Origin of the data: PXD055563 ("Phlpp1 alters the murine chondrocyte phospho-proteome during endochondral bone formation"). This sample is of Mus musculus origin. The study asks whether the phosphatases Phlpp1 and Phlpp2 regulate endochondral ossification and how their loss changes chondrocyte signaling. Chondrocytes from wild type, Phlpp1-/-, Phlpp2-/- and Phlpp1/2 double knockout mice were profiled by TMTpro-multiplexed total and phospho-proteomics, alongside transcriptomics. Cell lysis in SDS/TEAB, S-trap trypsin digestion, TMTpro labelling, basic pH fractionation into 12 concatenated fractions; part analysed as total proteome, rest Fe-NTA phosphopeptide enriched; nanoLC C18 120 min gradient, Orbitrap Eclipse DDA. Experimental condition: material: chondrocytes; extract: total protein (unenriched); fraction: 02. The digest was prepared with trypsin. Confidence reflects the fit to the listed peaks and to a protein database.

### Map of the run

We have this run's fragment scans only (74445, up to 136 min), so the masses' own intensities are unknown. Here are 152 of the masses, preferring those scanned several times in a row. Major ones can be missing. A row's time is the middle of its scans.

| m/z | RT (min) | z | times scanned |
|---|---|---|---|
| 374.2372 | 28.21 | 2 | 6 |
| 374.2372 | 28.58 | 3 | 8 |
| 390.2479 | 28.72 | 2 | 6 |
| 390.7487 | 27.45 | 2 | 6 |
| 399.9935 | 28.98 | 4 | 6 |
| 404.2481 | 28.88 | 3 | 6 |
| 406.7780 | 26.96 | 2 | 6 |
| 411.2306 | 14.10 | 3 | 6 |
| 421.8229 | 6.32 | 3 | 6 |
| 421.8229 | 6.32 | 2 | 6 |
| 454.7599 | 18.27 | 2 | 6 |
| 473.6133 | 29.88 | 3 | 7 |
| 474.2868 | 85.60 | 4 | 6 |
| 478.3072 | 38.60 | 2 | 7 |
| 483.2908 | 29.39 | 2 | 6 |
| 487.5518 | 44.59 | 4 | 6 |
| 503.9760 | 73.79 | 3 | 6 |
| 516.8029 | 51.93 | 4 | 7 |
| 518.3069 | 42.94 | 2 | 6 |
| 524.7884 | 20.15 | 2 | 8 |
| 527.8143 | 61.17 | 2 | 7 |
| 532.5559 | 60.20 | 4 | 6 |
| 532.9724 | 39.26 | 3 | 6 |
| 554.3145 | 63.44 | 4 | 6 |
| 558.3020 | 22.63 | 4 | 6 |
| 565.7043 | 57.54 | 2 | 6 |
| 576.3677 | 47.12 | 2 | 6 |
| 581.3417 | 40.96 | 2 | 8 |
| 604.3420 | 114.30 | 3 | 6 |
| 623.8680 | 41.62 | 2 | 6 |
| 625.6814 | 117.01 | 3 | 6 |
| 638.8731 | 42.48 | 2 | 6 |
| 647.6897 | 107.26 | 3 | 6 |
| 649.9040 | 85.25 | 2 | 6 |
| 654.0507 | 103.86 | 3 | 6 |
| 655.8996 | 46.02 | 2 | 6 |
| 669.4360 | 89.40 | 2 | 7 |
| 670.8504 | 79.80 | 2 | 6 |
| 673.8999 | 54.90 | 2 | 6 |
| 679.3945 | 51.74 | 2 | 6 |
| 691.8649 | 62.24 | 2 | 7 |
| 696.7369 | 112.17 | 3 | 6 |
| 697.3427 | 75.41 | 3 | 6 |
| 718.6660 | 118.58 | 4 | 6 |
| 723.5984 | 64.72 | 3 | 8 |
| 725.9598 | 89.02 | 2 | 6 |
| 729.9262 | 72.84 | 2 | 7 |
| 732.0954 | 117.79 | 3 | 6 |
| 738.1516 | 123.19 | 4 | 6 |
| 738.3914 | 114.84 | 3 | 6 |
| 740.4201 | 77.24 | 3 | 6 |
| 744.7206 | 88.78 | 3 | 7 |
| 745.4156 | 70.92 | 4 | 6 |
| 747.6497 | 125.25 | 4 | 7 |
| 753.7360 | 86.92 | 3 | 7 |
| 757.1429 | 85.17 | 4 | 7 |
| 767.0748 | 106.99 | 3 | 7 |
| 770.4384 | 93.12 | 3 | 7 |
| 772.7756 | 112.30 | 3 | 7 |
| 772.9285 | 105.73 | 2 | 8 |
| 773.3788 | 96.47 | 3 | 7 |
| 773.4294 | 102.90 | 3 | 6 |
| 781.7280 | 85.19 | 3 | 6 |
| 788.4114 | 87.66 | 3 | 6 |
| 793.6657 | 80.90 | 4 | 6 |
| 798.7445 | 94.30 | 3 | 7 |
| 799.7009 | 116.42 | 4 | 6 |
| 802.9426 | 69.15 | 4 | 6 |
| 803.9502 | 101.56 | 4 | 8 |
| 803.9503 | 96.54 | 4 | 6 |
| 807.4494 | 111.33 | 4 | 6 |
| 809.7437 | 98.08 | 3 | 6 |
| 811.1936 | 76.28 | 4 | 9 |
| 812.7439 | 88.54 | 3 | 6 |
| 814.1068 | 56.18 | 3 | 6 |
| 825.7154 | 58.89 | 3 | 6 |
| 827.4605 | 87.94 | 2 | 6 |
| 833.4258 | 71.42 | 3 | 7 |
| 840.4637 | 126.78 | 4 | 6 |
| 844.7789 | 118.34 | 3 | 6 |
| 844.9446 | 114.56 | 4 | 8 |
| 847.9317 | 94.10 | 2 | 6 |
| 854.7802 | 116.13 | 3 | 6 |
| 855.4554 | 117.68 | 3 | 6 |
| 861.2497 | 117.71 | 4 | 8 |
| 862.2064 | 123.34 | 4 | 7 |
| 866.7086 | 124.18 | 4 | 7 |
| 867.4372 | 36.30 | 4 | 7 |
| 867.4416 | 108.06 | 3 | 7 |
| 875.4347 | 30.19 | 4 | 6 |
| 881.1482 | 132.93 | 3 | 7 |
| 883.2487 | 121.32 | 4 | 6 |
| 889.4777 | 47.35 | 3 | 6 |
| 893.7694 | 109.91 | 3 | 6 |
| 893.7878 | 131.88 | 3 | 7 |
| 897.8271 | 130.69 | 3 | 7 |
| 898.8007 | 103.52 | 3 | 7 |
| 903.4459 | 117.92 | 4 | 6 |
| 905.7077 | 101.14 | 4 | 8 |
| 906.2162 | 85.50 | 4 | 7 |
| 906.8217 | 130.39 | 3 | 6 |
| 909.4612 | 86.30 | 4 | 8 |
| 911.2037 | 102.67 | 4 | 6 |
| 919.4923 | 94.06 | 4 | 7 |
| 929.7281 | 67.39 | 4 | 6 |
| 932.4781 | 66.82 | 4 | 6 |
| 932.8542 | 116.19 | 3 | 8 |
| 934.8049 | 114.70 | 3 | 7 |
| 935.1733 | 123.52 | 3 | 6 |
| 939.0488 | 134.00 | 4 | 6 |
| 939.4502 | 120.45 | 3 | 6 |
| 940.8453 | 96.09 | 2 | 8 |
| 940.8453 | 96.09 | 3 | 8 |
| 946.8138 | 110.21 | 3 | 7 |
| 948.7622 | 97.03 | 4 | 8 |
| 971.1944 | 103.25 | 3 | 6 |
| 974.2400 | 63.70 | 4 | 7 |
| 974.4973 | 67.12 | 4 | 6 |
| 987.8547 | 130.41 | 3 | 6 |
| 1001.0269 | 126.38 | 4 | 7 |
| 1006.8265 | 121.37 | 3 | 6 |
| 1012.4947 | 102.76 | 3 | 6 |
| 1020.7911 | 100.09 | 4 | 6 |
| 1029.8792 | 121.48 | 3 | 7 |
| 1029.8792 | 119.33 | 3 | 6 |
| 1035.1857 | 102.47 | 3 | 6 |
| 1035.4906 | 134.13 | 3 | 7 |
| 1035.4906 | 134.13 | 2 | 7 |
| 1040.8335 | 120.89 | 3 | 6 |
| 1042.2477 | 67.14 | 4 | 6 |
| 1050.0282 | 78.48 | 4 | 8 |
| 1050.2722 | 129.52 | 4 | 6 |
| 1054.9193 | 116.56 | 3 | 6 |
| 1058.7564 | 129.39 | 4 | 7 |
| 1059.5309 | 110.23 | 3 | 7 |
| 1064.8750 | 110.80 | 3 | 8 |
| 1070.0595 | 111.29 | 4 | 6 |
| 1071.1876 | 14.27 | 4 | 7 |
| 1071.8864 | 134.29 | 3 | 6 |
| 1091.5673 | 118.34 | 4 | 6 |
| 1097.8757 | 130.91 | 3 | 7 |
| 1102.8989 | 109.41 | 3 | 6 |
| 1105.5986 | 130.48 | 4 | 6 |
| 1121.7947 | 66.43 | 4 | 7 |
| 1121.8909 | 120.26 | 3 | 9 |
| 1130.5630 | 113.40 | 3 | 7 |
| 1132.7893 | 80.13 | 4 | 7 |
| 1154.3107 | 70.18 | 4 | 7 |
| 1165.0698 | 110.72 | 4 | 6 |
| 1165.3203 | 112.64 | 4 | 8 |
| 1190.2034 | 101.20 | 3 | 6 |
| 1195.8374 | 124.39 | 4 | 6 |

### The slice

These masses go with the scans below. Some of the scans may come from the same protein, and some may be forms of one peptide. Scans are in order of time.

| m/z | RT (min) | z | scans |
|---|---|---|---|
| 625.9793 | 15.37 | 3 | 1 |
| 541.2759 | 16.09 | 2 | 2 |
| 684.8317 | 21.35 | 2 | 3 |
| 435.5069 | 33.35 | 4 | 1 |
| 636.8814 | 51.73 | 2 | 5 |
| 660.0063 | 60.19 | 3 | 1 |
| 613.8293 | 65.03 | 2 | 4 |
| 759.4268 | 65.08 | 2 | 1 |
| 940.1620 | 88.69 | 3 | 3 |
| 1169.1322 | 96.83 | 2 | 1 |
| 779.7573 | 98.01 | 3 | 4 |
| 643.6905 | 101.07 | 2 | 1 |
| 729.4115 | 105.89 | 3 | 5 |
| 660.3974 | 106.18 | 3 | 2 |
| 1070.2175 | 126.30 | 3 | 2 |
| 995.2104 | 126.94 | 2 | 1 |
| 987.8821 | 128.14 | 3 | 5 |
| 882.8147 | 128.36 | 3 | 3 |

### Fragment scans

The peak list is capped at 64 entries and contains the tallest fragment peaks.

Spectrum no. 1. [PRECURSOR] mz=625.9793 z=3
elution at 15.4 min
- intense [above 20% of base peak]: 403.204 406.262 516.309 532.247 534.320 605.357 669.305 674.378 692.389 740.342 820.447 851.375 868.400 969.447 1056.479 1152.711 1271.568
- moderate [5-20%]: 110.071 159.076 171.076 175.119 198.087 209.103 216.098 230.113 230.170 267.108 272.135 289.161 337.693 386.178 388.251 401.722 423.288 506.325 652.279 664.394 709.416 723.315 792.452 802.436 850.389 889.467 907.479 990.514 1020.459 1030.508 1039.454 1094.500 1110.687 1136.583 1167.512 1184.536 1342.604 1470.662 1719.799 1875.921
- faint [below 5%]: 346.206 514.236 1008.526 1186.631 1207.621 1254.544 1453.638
Best match: [+304.2071]-TQASQSTQAHENNR
Posterior probability: 99%
Fragment matches:
175.119,y_1
289.161,y_2
403.204,y_3
532.247,y_4
669.305,y_5
740.342,y_6
868.400,y_7
969.447,y_8
1056.479,y_9
1184.536,y_10
1271.568,y_11
1342.604,y_12
1470.662,y_13
406.262,b_1
534.320,b_2
605.357,b_3
692.389,b_4
820.447,b_5
907.479,b_6
1008.526,b_7
1136.583,b_8
1207.621,b_9
272.135,y_2-17
386.178,y_3-17
514.236,y_4-18
652.279,y_5-17
723.315,y_6-17
850.389,y_7-18
851.375,y_7-17
1039.454,y_9-17
1167.512,y_10-17
1254.544,y_11-17
1453.638,y_13-17
516.309,b_2-18
674.378,b_4-18
802.436,b_5-18
889.467,b_6-18
990.514,b_7-18
506.325,a_2
664.394,a_4
792.452,a_5
1875.921,precursor
159.076,int(AS)
198.087,int(SQ-18)
209.103,int(AH)
216.098,int(SQ)
230.113,int(TQ)
267.108,int(HE)
110.071,Imm-H

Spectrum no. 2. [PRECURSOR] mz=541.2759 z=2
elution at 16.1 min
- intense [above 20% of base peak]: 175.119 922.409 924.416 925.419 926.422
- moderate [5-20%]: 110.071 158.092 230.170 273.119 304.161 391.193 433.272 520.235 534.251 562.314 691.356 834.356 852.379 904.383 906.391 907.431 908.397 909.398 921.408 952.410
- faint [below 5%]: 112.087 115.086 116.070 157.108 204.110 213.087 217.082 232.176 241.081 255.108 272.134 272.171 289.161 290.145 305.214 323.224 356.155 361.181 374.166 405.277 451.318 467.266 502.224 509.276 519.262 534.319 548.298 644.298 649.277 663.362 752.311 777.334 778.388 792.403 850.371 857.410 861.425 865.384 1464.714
Best match: [+304.2071]-GAEETDR
Posterior probability: 80%
Next best: another sequence or form - 20%
Fragment matches:
175.119,y_1
290.145,y_2
391.193,y_3
520.235,y_4
649.277,y_5
433.272,b_2
562.314,b_3
691.356,b_4
792.403,b_5
907.431,b_6
157.108,y_1-18
158.092,y_1-17
272.134,y_2-18
273.119,y_2-17
374.166,y_3-17
502.224,y_4-18
405.277,a_2
534.319,a_3
663.362,a_4
112.087,Imm-R-17
305.214,whole tag

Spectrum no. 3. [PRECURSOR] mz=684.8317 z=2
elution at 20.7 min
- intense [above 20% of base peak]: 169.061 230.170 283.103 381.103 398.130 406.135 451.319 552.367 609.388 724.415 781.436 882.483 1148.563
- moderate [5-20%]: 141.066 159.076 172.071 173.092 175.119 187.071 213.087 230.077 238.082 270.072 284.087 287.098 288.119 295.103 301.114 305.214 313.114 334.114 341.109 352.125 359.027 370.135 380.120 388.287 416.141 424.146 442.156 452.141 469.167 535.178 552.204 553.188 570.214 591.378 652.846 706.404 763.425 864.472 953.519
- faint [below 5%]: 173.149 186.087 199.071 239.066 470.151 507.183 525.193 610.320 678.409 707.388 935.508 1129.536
Best match: EGNDATGDGTK[+304.2071]
Posterior probability: 99%
Fragment matches:
451.319,y_1
552.367,y_2
609.388,y_3
724.415,y_4
781.436,y_5
882.483,y_6
953.519,y_7
187.071,b_2
301.114,b_3
416.141,b_4
591.378,y_3-18
706.404,y_4-18
707.388,y_4-17
763.425,y_5-18
864.472,y_6-18
935.508,y_7-18
169.061,b_2-18
283.103,b_3-18
284.087,b_3-17
398.130,b_4-18
469.167,b_5-18
470.151,b_5-17
570.214,b_6-18
159.076,a_2
172.071,int(GN)
173.092,int(AT)
230.077,int(ND)
287.098,int(GND)
288.119,int(DAT)
305.214,whole tag

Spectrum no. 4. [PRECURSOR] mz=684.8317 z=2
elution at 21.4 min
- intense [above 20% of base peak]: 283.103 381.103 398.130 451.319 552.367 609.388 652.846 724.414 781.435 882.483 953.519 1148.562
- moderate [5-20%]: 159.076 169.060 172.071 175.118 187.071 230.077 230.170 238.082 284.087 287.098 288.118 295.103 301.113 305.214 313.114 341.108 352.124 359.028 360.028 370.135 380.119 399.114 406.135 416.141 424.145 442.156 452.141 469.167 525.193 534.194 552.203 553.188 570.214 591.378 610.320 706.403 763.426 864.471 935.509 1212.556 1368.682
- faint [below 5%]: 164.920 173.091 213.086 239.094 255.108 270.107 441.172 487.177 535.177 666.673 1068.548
The same precursor as scan 3. Recurring here: that scan's b_4, y_1, y_2, y_3, y_4, y_5, y_6 and y_7.
Best match: EGNDATGDGTK[+304.2071]
Posterior probability: 99%
Fragment matches:
451.319,y_1
552.367,y_2
609.388,y_3
724.414,y_4
781.435,y_5
882.483,y_6
953.519,y_7
1068.548,y_8
187.071,b_2
301.113,b_3
416.141,b_4
487.177,b_5
591.378,y_3-18
706.403,y_4-18
763.426,y_5-18
864.471,y_6-18
935.509,y_7-18
169.060,b_2-18
283.103,b_3-18
284.087,b_3-17
398.130,b_4-18
399.114,b_4-17
469.167,b_5-18
570.214,b_6-18
159.076,a_2
172.071,int(GN)
173.091,int(AT)
230.077,int(ND)
270.107,int(DAT-18)
287.098,int(GND)
288.118,int(DAT)
305.214,whole tag

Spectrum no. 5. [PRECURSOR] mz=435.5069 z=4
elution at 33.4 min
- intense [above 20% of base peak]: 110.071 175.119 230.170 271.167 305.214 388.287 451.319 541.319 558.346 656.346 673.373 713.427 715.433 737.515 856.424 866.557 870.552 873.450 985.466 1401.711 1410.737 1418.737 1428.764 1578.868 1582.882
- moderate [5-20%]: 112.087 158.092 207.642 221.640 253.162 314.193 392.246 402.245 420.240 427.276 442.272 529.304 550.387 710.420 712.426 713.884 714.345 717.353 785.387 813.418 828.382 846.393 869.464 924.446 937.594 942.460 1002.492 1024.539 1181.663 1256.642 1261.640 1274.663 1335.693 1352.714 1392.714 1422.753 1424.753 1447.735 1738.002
Best match: [+304.2071]-K[+304.2071]EAEDNLRR
Posterior probability: 99%
Fragment matches:
175.119,y_1
558.346,y_4
673.373,y_5
873.450,y_7
1002.492,y_8
737.515,b_1
866.557,b_2
937.594,b_3
1181.663,b_5
158.092,y_1-17
314.193,y_2-17
427.276,y_3-17
541.319,y_4-17
656.346,y_5-17
785.387,y_6-17
856.424,y_7-17
985.466,y_8-17
112.087,Imm-R-17
305.214,whole tag

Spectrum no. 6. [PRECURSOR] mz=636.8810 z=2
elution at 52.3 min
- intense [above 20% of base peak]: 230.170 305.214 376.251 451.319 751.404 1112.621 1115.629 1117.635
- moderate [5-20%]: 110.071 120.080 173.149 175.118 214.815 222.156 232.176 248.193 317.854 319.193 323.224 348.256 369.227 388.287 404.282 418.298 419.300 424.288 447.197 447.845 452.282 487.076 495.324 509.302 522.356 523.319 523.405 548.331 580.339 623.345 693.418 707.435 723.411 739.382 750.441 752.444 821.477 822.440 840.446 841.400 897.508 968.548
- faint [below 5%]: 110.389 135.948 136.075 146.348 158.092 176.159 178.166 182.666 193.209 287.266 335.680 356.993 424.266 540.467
Best match: [+304.2071]-AFGGNAK[+304.2071]
Posterior probability: 90%
Fragment matches:
451.319,y_1
522.356,y_2
693.418,y_4
750.441,y_5
897.508,y_6
376.251,b_1
523.319,b_2
580.339,b_3
751.404,b_5
822.440,b_6
348.256,a_1
495.324,a_2
723.411,a_5
120.080,Imm-F
305.214,whole tag

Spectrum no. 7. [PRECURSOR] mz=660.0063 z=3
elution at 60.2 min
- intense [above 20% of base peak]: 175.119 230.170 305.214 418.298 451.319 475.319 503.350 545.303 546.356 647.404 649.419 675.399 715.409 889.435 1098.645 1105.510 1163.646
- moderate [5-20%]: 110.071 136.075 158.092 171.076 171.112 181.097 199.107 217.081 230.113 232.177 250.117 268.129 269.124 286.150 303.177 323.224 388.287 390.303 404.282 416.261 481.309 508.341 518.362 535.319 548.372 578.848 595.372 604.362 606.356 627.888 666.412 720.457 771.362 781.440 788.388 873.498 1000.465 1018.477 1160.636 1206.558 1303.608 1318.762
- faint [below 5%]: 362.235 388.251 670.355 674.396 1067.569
Best match: [+304.2071]-LGAEPTSETQDELQR
Posterior probability: 99%
Fragment matches:
175.119,y_1
303.177,y_2
416.261,y_3
545.303,y_4
788.388,y_6
889.435,y_7
1018.477,y_8
1105.510,y_9
1206.558,y_10
1303.608,y_11
418.298,b_1
475.319,b_2
546.356,b_3
675.399,b_4
873.498,b_6
158.092,y_1-17
286.150,y_2-17
771.362,y_6-17
1000.465,y_8-18
390.303,a_1
518.362,a_3
647.404,a_4
171.112,int(PT-28)
181.097,int(PT-18)
199.107,int(PT)
217.081,int(SE)
230.113,int(TQ)
305.214,whole tag
Probable second peptide in the scan: [+304.2071]-VVYDTQGADGASGK[+304.2071] (3+), giving y_1 451.319, b_2 503.350, y_2 508.341, y_3 595.372, b_3 666.412, b_4 781.440, b_7 1067.569

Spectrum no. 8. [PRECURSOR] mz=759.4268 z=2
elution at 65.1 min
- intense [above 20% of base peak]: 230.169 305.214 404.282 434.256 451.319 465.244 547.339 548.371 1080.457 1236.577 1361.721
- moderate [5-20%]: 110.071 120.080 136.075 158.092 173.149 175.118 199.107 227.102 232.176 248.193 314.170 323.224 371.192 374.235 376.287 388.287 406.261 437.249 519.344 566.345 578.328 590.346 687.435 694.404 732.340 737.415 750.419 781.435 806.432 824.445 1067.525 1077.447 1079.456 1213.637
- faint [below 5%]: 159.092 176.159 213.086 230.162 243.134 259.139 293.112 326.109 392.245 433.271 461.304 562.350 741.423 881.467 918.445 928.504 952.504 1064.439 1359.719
Best match: [+304.2071]-VGEFSGAN[+0.9840]K[+304.2071]
Posterior probability: 99%
Fragment matches:
451.319,y_1
566.345,y_2
694.404,y_4
781.435,y_5
928.504,y_6
404.282,b_1
461.304,b_2
590.346,b_3
737.415,b_4
824.445,b_5
881.467,b_6
952.504,b_7
1067.525,b_8
806.432,b_5-18
376.287,a_1
562.350,a_3
750.419,precursor-18^2
120.080,Imm-F
305.214,whole tag

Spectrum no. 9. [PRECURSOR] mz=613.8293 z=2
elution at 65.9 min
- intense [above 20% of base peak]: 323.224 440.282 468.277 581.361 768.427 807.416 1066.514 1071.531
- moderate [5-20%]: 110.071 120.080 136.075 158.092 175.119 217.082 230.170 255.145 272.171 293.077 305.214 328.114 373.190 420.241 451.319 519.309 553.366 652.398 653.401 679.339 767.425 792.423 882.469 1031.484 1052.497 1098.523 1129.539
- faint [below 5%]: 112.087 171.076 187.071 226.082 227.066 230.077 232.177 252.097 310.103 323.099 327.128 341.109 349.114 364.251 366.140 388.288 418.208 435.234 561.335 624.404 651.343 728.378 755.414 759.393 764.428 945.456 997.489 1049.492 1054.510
Best match: [+304.2071]-DVC[+57.0215]LYPR
Posterior probability: 99%
Fragment matches:
175.119,y_1
272.171,y_2
435.234,y_3
807.416,y_6
420.241,b_1
519.309,b_2
679.339,b_3
792.423,b_4
158.092,y_1-17
255.145,y_2-17
418.208,y_3-17
651.343,a_3
764.428,a_4
112.087,Imm-R-17
136.075,Imm-Y
305.214,whole tag

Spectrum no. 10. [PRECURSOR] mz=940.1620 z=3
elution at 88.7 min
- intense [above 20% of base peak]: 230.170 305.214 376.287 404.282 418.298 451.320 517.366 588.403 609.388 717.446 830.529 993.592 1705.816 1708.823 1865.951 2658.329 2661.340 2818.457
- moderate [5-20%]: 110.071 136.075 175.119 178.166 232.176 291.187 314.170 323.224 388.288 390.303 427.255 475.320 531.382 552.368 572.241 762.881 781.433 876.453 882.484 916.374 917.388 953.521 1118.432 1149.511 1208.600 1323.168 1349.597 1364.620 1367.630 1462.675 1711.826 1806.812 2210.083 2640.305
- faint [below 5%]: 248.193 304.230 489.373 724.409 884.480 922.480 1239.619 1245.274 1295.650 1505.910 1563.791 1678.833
Against scan 3, the neutral mass is about 1449.82 Da heavier. The peaks in common include scan 3's y_1, y_2, y_3, y_4, y_5, y_6 and y_7. Moved by the same mass: scan 3's b_4 to 1865.951 (b_14 here).
Best match: [+304.2071]-VLAELYVSDREGNDATGDGTK[+304.2071]
Posterior probability: 99%
Fragment matches:
451.320,y_1
552.368,y_2
609.388,y_3
724.409,y_4
781.433,y_5
882.484,y_6
953.521,y_7
1239.619,y_10
762.881,y_12^2
404.282,b_1
517.366,b_2
588.403,b_3
717.446,b_4
830.529,b_5
993.592,b_6
1865.951,b_14
2210.083,b_18
376.287,a_1
489.373,a_2
2818.457,precursor
314.170,int(LAE)
427.255,int(LAEL)
136.075,Imm-Y
305.214,whole tag

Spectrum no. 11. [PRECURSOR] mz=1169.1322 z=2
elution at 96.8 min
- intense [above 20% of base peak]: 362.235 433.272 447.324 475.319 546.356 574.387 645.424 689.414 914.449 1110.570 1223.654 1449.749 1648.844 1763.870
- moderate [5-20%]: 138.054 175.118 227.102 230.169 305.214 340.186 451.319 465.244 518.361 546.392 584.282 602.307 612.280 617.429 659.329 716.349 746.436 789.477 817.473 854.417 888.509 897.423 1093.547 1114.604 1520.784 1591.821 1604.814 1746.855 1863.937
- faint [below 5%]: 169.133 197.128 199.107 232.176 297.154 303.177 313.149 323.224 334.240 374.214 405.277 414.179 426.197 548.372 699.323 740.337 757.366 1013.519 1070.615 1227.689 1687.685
Best match: [+304.2071]-GIVN[+0.9840]GAAPELPVPTGGPMAGAR
Posterior probability: 99%
Fragment matches:
175.118,y_1
303.177,y_3
374.214,y_4
602.307,y_6
659.329,y_7
716.349,y_8
914.449,y_10
1013.519,y_11
1110.570,y_12
1223.654,y_13
1449.749,y_15
1520.784,y_16
1591.821,y_17
1648.844,y_18
1763.870,y_19
362.235,b_1
475.319,b_2
574.387,b_3
689.414,b_4
746.436,b_5
817.473,b_6
888.509,b_7
1114.604,b_9
1227.689,b_10
699.323,y_8-17
897.423,y_10-17
1093.547,y_12-17
1746.855,y_19-17
334.240,a_1
447.324,a_2
546.392,a_3
789.477,a_6
169.133,int(PV-28)
197.128,int(PV)
199.107,int(PT)
227.102,int(PE)
297.154,int(GAAP)
313.149,int(PTGG)
340.186,int(PEL)
305.214,whole tag

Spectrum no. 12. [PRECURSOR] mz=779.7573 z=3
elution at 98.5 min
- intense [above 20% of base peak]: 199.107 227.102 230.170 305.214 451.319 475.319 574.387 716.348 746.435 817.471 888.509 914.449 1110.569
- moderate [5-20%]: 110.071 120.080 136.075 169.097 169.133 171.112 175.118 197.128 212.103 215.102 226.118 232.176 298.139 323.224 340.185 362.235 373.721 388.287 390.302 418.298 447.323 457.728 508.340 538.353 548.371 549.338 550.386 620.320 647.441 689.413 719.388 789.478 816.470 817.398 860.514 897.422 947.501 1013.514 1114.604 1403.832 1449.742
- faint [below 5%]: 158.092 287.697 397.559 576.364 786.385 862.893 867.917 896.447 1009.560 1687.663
Same neutral mass as scan 11, at another charge, but 2 min later. Recurring here: scan 11's b_7, b_9, y_1, y_8, y_10, y_11, y_12 and y_15.
Best match: [+304.2071]-GIVN[+0.9840]GAAPELPVPTGGPMAGAR
Posterior probability: 99%
Fragment matches:
175.118,y_1
716.348,y_8
817.398,y_9
914.449,y_10
457.728,y_10^2
1013.514,y_11
1110.569,y_12
1449.742,y_15
362.235,b_1
475.319,b_2
574.387,b_3
689.413,b_4
746.435,b_5
817.471,b_6
888.509,b_7
1114.604,b_9
158.092,y_1-17
897.422,y_10-17
447.323,a_2
789.478,a_6
860.514,a_7
169.097,int(AP)
169.133,int(PV-28)
171.112,int(PT-28)
197.128,int(PV)
199.107,int(PT)
212.103,int(GGP)
215.102,int(VN[+0.9840])
227.102,int(PE)
298.139,int(APE)
340.185,int(PEL)
305.214,whole tag

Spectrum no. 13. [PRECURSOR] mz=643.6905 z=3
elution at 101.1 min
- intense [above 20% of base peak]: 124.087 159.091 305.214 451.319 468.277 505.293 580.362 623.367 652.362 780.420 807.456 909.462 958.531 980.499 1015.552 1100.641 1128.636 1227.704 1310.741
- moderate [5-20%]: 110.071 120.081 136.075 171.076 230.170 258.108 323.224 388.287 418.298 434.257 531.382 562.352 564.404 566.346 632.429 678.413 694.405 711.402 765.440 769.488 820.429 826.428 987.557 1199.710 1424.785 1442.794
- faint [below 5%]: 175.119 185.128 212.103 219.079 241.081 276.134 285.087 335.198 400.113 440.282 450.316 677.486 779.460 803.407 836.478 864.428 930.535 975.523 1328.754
Best match: [+304.2071]-EAFQEALAAAGDK[+304.2071]
Posterior probability: 99%
Fragment matches:
451.319,y_1
566.346,y_2
623.367,y_3
694.405,y_4
765.440,y_5
836.478,y_6
434.257,b_1
505.293,b_2
652.362,b_3
780.420,b_4
909.462,b_5
980.499,b_6
120.081,Imm-F
305.214,whole tag

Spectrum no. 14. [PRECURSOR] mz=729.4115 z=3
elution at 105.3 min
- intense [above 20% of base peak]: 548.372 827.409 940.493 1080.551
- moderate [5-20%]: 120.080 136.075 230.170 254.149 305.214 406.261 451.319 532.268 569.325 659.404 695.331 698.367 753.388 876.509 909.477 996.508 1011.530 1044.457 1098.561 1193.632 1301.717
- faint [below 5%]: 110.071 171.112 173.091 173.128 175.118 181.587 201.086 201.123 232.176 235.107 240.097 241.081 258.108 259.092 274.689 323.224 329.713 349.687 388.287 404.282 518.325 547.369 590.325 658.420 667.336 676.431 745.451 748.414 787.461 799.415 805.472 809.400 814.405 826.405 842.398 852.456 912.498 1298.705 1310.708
Best match: [+304.2071]-TYEEIASLVAEQPK[+304.2071]
Posterior probability: 99%
Fragment matches:
451.319,y_1
548.372,y_2
274.689,y_2^2
676.431,y_3
805.472,y_4
876.509,y_5
406.261,b_1
569.325,b_2
698.367,b_3
827.409,b_4
940.493,b_5
1011.530,b_6
1098.561,b_7
1310.708,b_9
658.420,y_3-18
659.404,y_3-17
787.461,y_4-18
809.400,b_4-18
1080.551,b_7-18
1193.632,b_8-18
799.415,a_4
912.498,a_5
171.112,int(VA)
173.091,int(AE-28)
173.128,int(SL-28)
201.086,int(AE)
201.123,int(SL)
240.097,int(EQ-18)
241.081,int(EE-18)
258.108,int(EQ)
259.092,int(EE)
136.075,Imm-Y
305.214,whole tag

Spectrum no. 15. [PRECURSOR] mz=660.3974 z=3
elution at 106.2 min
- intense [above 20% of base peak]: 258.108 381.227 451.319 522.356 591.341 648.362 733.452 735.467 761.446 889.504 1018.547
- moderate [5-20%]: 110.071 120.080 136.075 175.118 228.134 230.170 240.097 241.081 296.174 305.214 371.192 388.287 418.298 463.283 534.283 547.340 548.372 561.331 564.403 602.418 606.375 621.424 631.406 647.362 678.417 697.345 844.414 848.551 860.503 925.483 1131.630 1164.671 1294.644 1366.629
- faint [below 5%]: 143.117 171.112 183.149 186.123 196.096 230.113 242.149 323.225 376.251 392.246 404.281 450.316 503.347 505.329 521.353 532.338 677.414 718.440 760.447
Best match: [+304.2071]-SAQGIQELLNVAK[+304.2071]
Posterior probability: 99%
Fragment matches:
451.319,y_1
522.356,y_2
621.424,y_3
735.467,y_4
848.551,y_5
392.246,b_1
463.283,b_2
591.341,b_3
648.362,b_4
761.446,b_5
889.504,b_6
1018.547,b_7
1131.630,b_8
505.329,y_2-17
718.440,y_4-17
733.452,a_5
143.117,int(GI-28)
171.112,int(GI)
228.134,int(LN)
230.113,int(QE-28)
240.097,int(QE-18)
242.149,int(IQ)
258.108,int(QE)
371.192,int(IQE)
305.214,whole tag

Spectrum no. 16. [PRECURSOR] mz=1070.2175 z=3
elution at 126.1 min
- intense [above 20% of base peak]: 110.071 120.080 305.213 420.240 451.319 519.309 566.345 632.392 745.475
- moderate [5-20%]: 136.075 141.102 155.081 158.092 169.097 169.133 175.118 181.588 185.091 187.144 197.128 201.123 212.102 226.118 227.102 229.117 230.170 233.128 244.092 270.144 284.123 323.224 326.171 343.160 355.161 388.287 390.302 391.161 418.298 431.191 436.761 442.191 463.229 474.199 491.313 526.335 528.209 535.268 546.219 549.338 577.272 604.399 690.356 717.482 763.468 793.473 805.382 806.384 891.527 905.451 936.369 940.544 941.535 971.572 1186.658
Best match: [+304.2071]-DVILPEQSPGEFDFNEFFNLDK[+304.2071]
Posterior probability: 90%
Fragment matches:
451.319,y_1
566.345,y_2
793.473,y_4
940.544,y_5
420.240,b_1
519.309,b_2
632.392,b_3
745.475,b_4
971.572,b_6
1186.658,b_8
491.313,a_2
604.399,a_3
717.482,a_4
155.081,int(PG)
185.091,int(SP)
201.123,int(LD-28)
227.102,int(PE)
229.117,int(LD)
244.092,int(NE)
284.123,int(PGE)
343.160,int(NLD)
355.161,int(PEQ)
391.161,int(FNE)
431.191,int(PGEF)
442.191,int(PEQS)
546.219,int(PGEFD)
120.080,Imm-F
305.213,whole tag

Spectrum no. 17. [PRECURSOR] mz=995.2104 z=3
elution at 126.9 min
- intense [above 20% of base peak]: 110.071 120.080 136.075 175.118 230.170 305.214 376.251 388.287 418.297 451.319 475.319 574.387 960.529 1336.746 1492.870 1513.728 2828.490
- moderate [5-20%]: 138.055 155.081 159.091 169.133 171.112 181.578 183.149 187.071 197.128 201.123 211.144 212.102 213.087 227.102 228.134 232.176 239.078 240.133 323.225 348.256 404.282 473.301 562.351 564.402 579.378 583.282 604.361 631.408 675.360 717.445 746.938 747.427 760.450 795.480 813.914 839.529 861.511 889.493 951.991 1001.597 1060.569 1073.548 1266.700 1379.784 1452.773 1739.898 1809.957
Best match: none found

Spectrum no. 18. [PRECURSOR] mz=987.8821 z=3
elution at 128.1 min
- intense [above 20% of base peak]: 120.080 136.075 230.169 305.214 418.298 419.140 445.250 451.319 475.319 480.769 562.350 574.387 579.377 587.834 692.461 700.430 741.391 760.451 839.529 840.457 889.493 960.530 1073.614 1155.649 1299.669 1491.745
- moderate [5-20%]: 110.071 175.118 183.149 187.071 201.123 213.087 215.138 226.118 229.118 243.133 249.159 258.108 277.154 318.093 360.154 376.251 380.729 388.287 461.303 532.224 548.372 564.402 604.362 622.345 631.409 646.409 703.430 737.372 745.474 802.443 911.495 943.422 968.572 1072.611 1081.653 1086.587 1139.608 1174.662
Best match: [+304.2071]-AVVGEEALTSDDLLYLEFLQK[+304.2071]
Posterior probability: 99%
Fragment matches:
451.319,y_1
579.377,y_2
692.461,y_3
839.529,y_4
968.572,y_5
1081.653,y_6
376.251,b_1
475.319,b_2
574.387,b_3
631.409,b_4
760.451,b_5
889.493,b_6
960.530,b_7
1073.614,b_8
1174.662,b_9
1491.745,b_12
562.350,y_2-17
187.071,int(GE)
201.123,int(DL-28)
215.138,int(LT)
229.118,int(DL)
243.133,int(LE)
249.159,int(LY-28)
277.154,int(LY)
318.093,int(SDD)
419.140,int(TSDD)
120.080,Imm-F
136.075,Imm-Y
305.214,whole tag

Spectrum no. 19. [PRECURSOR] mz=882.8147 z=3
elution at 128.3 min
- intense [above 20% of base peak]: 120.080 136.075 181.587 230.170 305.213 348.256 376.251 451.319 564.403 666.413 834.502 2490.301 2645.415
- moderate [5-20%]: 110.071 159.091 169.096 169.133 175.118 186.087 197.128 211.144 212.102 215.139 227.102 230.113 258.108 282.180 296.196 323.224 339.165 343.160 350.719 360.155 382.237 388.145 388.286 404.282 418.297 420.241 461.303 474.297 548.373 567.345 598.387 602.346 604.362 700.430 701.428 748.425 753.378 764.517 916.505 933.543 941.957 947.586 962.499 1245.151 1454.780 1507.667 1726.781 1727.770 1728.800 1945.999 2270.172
Best match: [+304.2071]-APEVSQYIYQVYDSILK[+304.2071], carrying a sodium ion in place of a proton (+21.982 Da) at an undetermined site
Posterior probability: 90%
Fragment matches:
451.319,y_1
564.403,y_2
764.517,y_4
1454.780,y_9
376.251,b_1
602.346,b_3
916.505,b_6
348.256,a_1
136.075,Imm-Y
305.213,whole tag

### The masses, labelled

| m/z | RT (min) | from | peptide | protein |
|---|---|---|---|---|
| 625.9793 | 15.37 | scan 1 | [+304.2071]-TQASQSTQAHENNR | Coro7 |
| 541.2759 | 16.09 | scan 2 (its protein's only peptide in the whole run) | [+304.2071]-GAEETDR (uncertain) | Nkd2, if the peptide is right (rests on one peptide) |
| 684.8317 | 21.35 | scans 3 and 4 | EGNDATGDGTK[+304.2071] | Nars1 |
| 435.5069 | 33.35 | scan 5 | [+304.2071]-K[+304.2071]EAEDNLRR | Nars1 |
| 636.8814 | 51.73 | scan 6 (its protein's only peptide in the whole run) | [+304.2071]-AFGGNAK[+304.2071] | Isg20l2 (rests on one peptide) |
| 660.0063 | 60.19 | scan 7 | [+304.2071]-LGAEPTSETQDELQR | Nvl |
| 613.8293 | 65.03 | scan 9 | [+304.2071]-DVC[+57.0215]LYPR | Nars1 |
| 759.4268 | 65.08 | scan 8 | [+304.2071]-VGEFSGAN[+0.9840]K[+304.2071] | Txn |
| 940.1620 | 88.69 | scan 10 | [+304.2071]-VLAELYVSDREGNDATGDGTK[+304.2071] | Nars1 |
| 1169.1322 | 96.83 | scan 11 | [+304.2071]-GIVN[+0.9840]GAAPELPVPTGGPMAGAR | Atp6v1b2 |
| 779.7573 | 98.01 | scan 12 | [+304.2071]-GIVN[+0.9840]GAAPELPVPTGGPMAGAR | Atp6v1b2 |
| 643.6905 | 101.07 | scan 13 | [+304.2071]-EAFQEALAAAGDK[+304.2071] | Txn |
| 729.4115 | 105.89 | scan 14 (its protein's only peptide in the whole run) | [+304.2071]-TYEEIASLVAEQPK[+304.2071] | Snx9 (rests on one peptide) |
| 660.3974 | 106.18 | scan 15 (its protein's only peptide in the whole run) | [+304.2071]-SAQGIQELLNVAK[+304.2071] | Entpd6 (rests on one peptide) |
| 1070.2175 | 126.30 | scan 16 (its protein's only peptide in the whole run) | [+304.2071]-DVILPEQSPGEFDFNEFFNLDK[+304.2071] | Eif4enif1 (rests on one peptide) |
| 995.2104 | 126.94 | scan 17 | no label | - |
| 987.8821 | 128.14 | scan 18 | [+304.2071]-AVVGEEALTSDDLLYLEFLQK[+304.2071] | Atp6v1b2 |
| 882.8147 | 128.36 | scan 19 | [+304.2071]-APEVSQYIYQVYDSILK[+304.2071] + a sodium ion in place of a proton (+21.982 Da) (site open) | Ap2b1 |

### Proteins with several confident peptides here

- Scans 3, 4, 5, 9 and 10: 4 peptides of Asparagine--tRNA ligase, cytoplasmic (Nars1, Q8BP47). These scans cover residues 13-33, 94-102 and 546-552 of its 559 residues.
- Scans 8 and 13: 2 peptides of Thioredoxin (Txn, P10639). These scans cover residues 9-21 and 86-94 of its 105 residues.
- Scans 11, 12 and 18: 2 peptides of V-type proton ATPase subunit B, brain isoform (Atp6v1b2, P62814). These scans cover residues 8-29 and 437-457 of its 511 residues.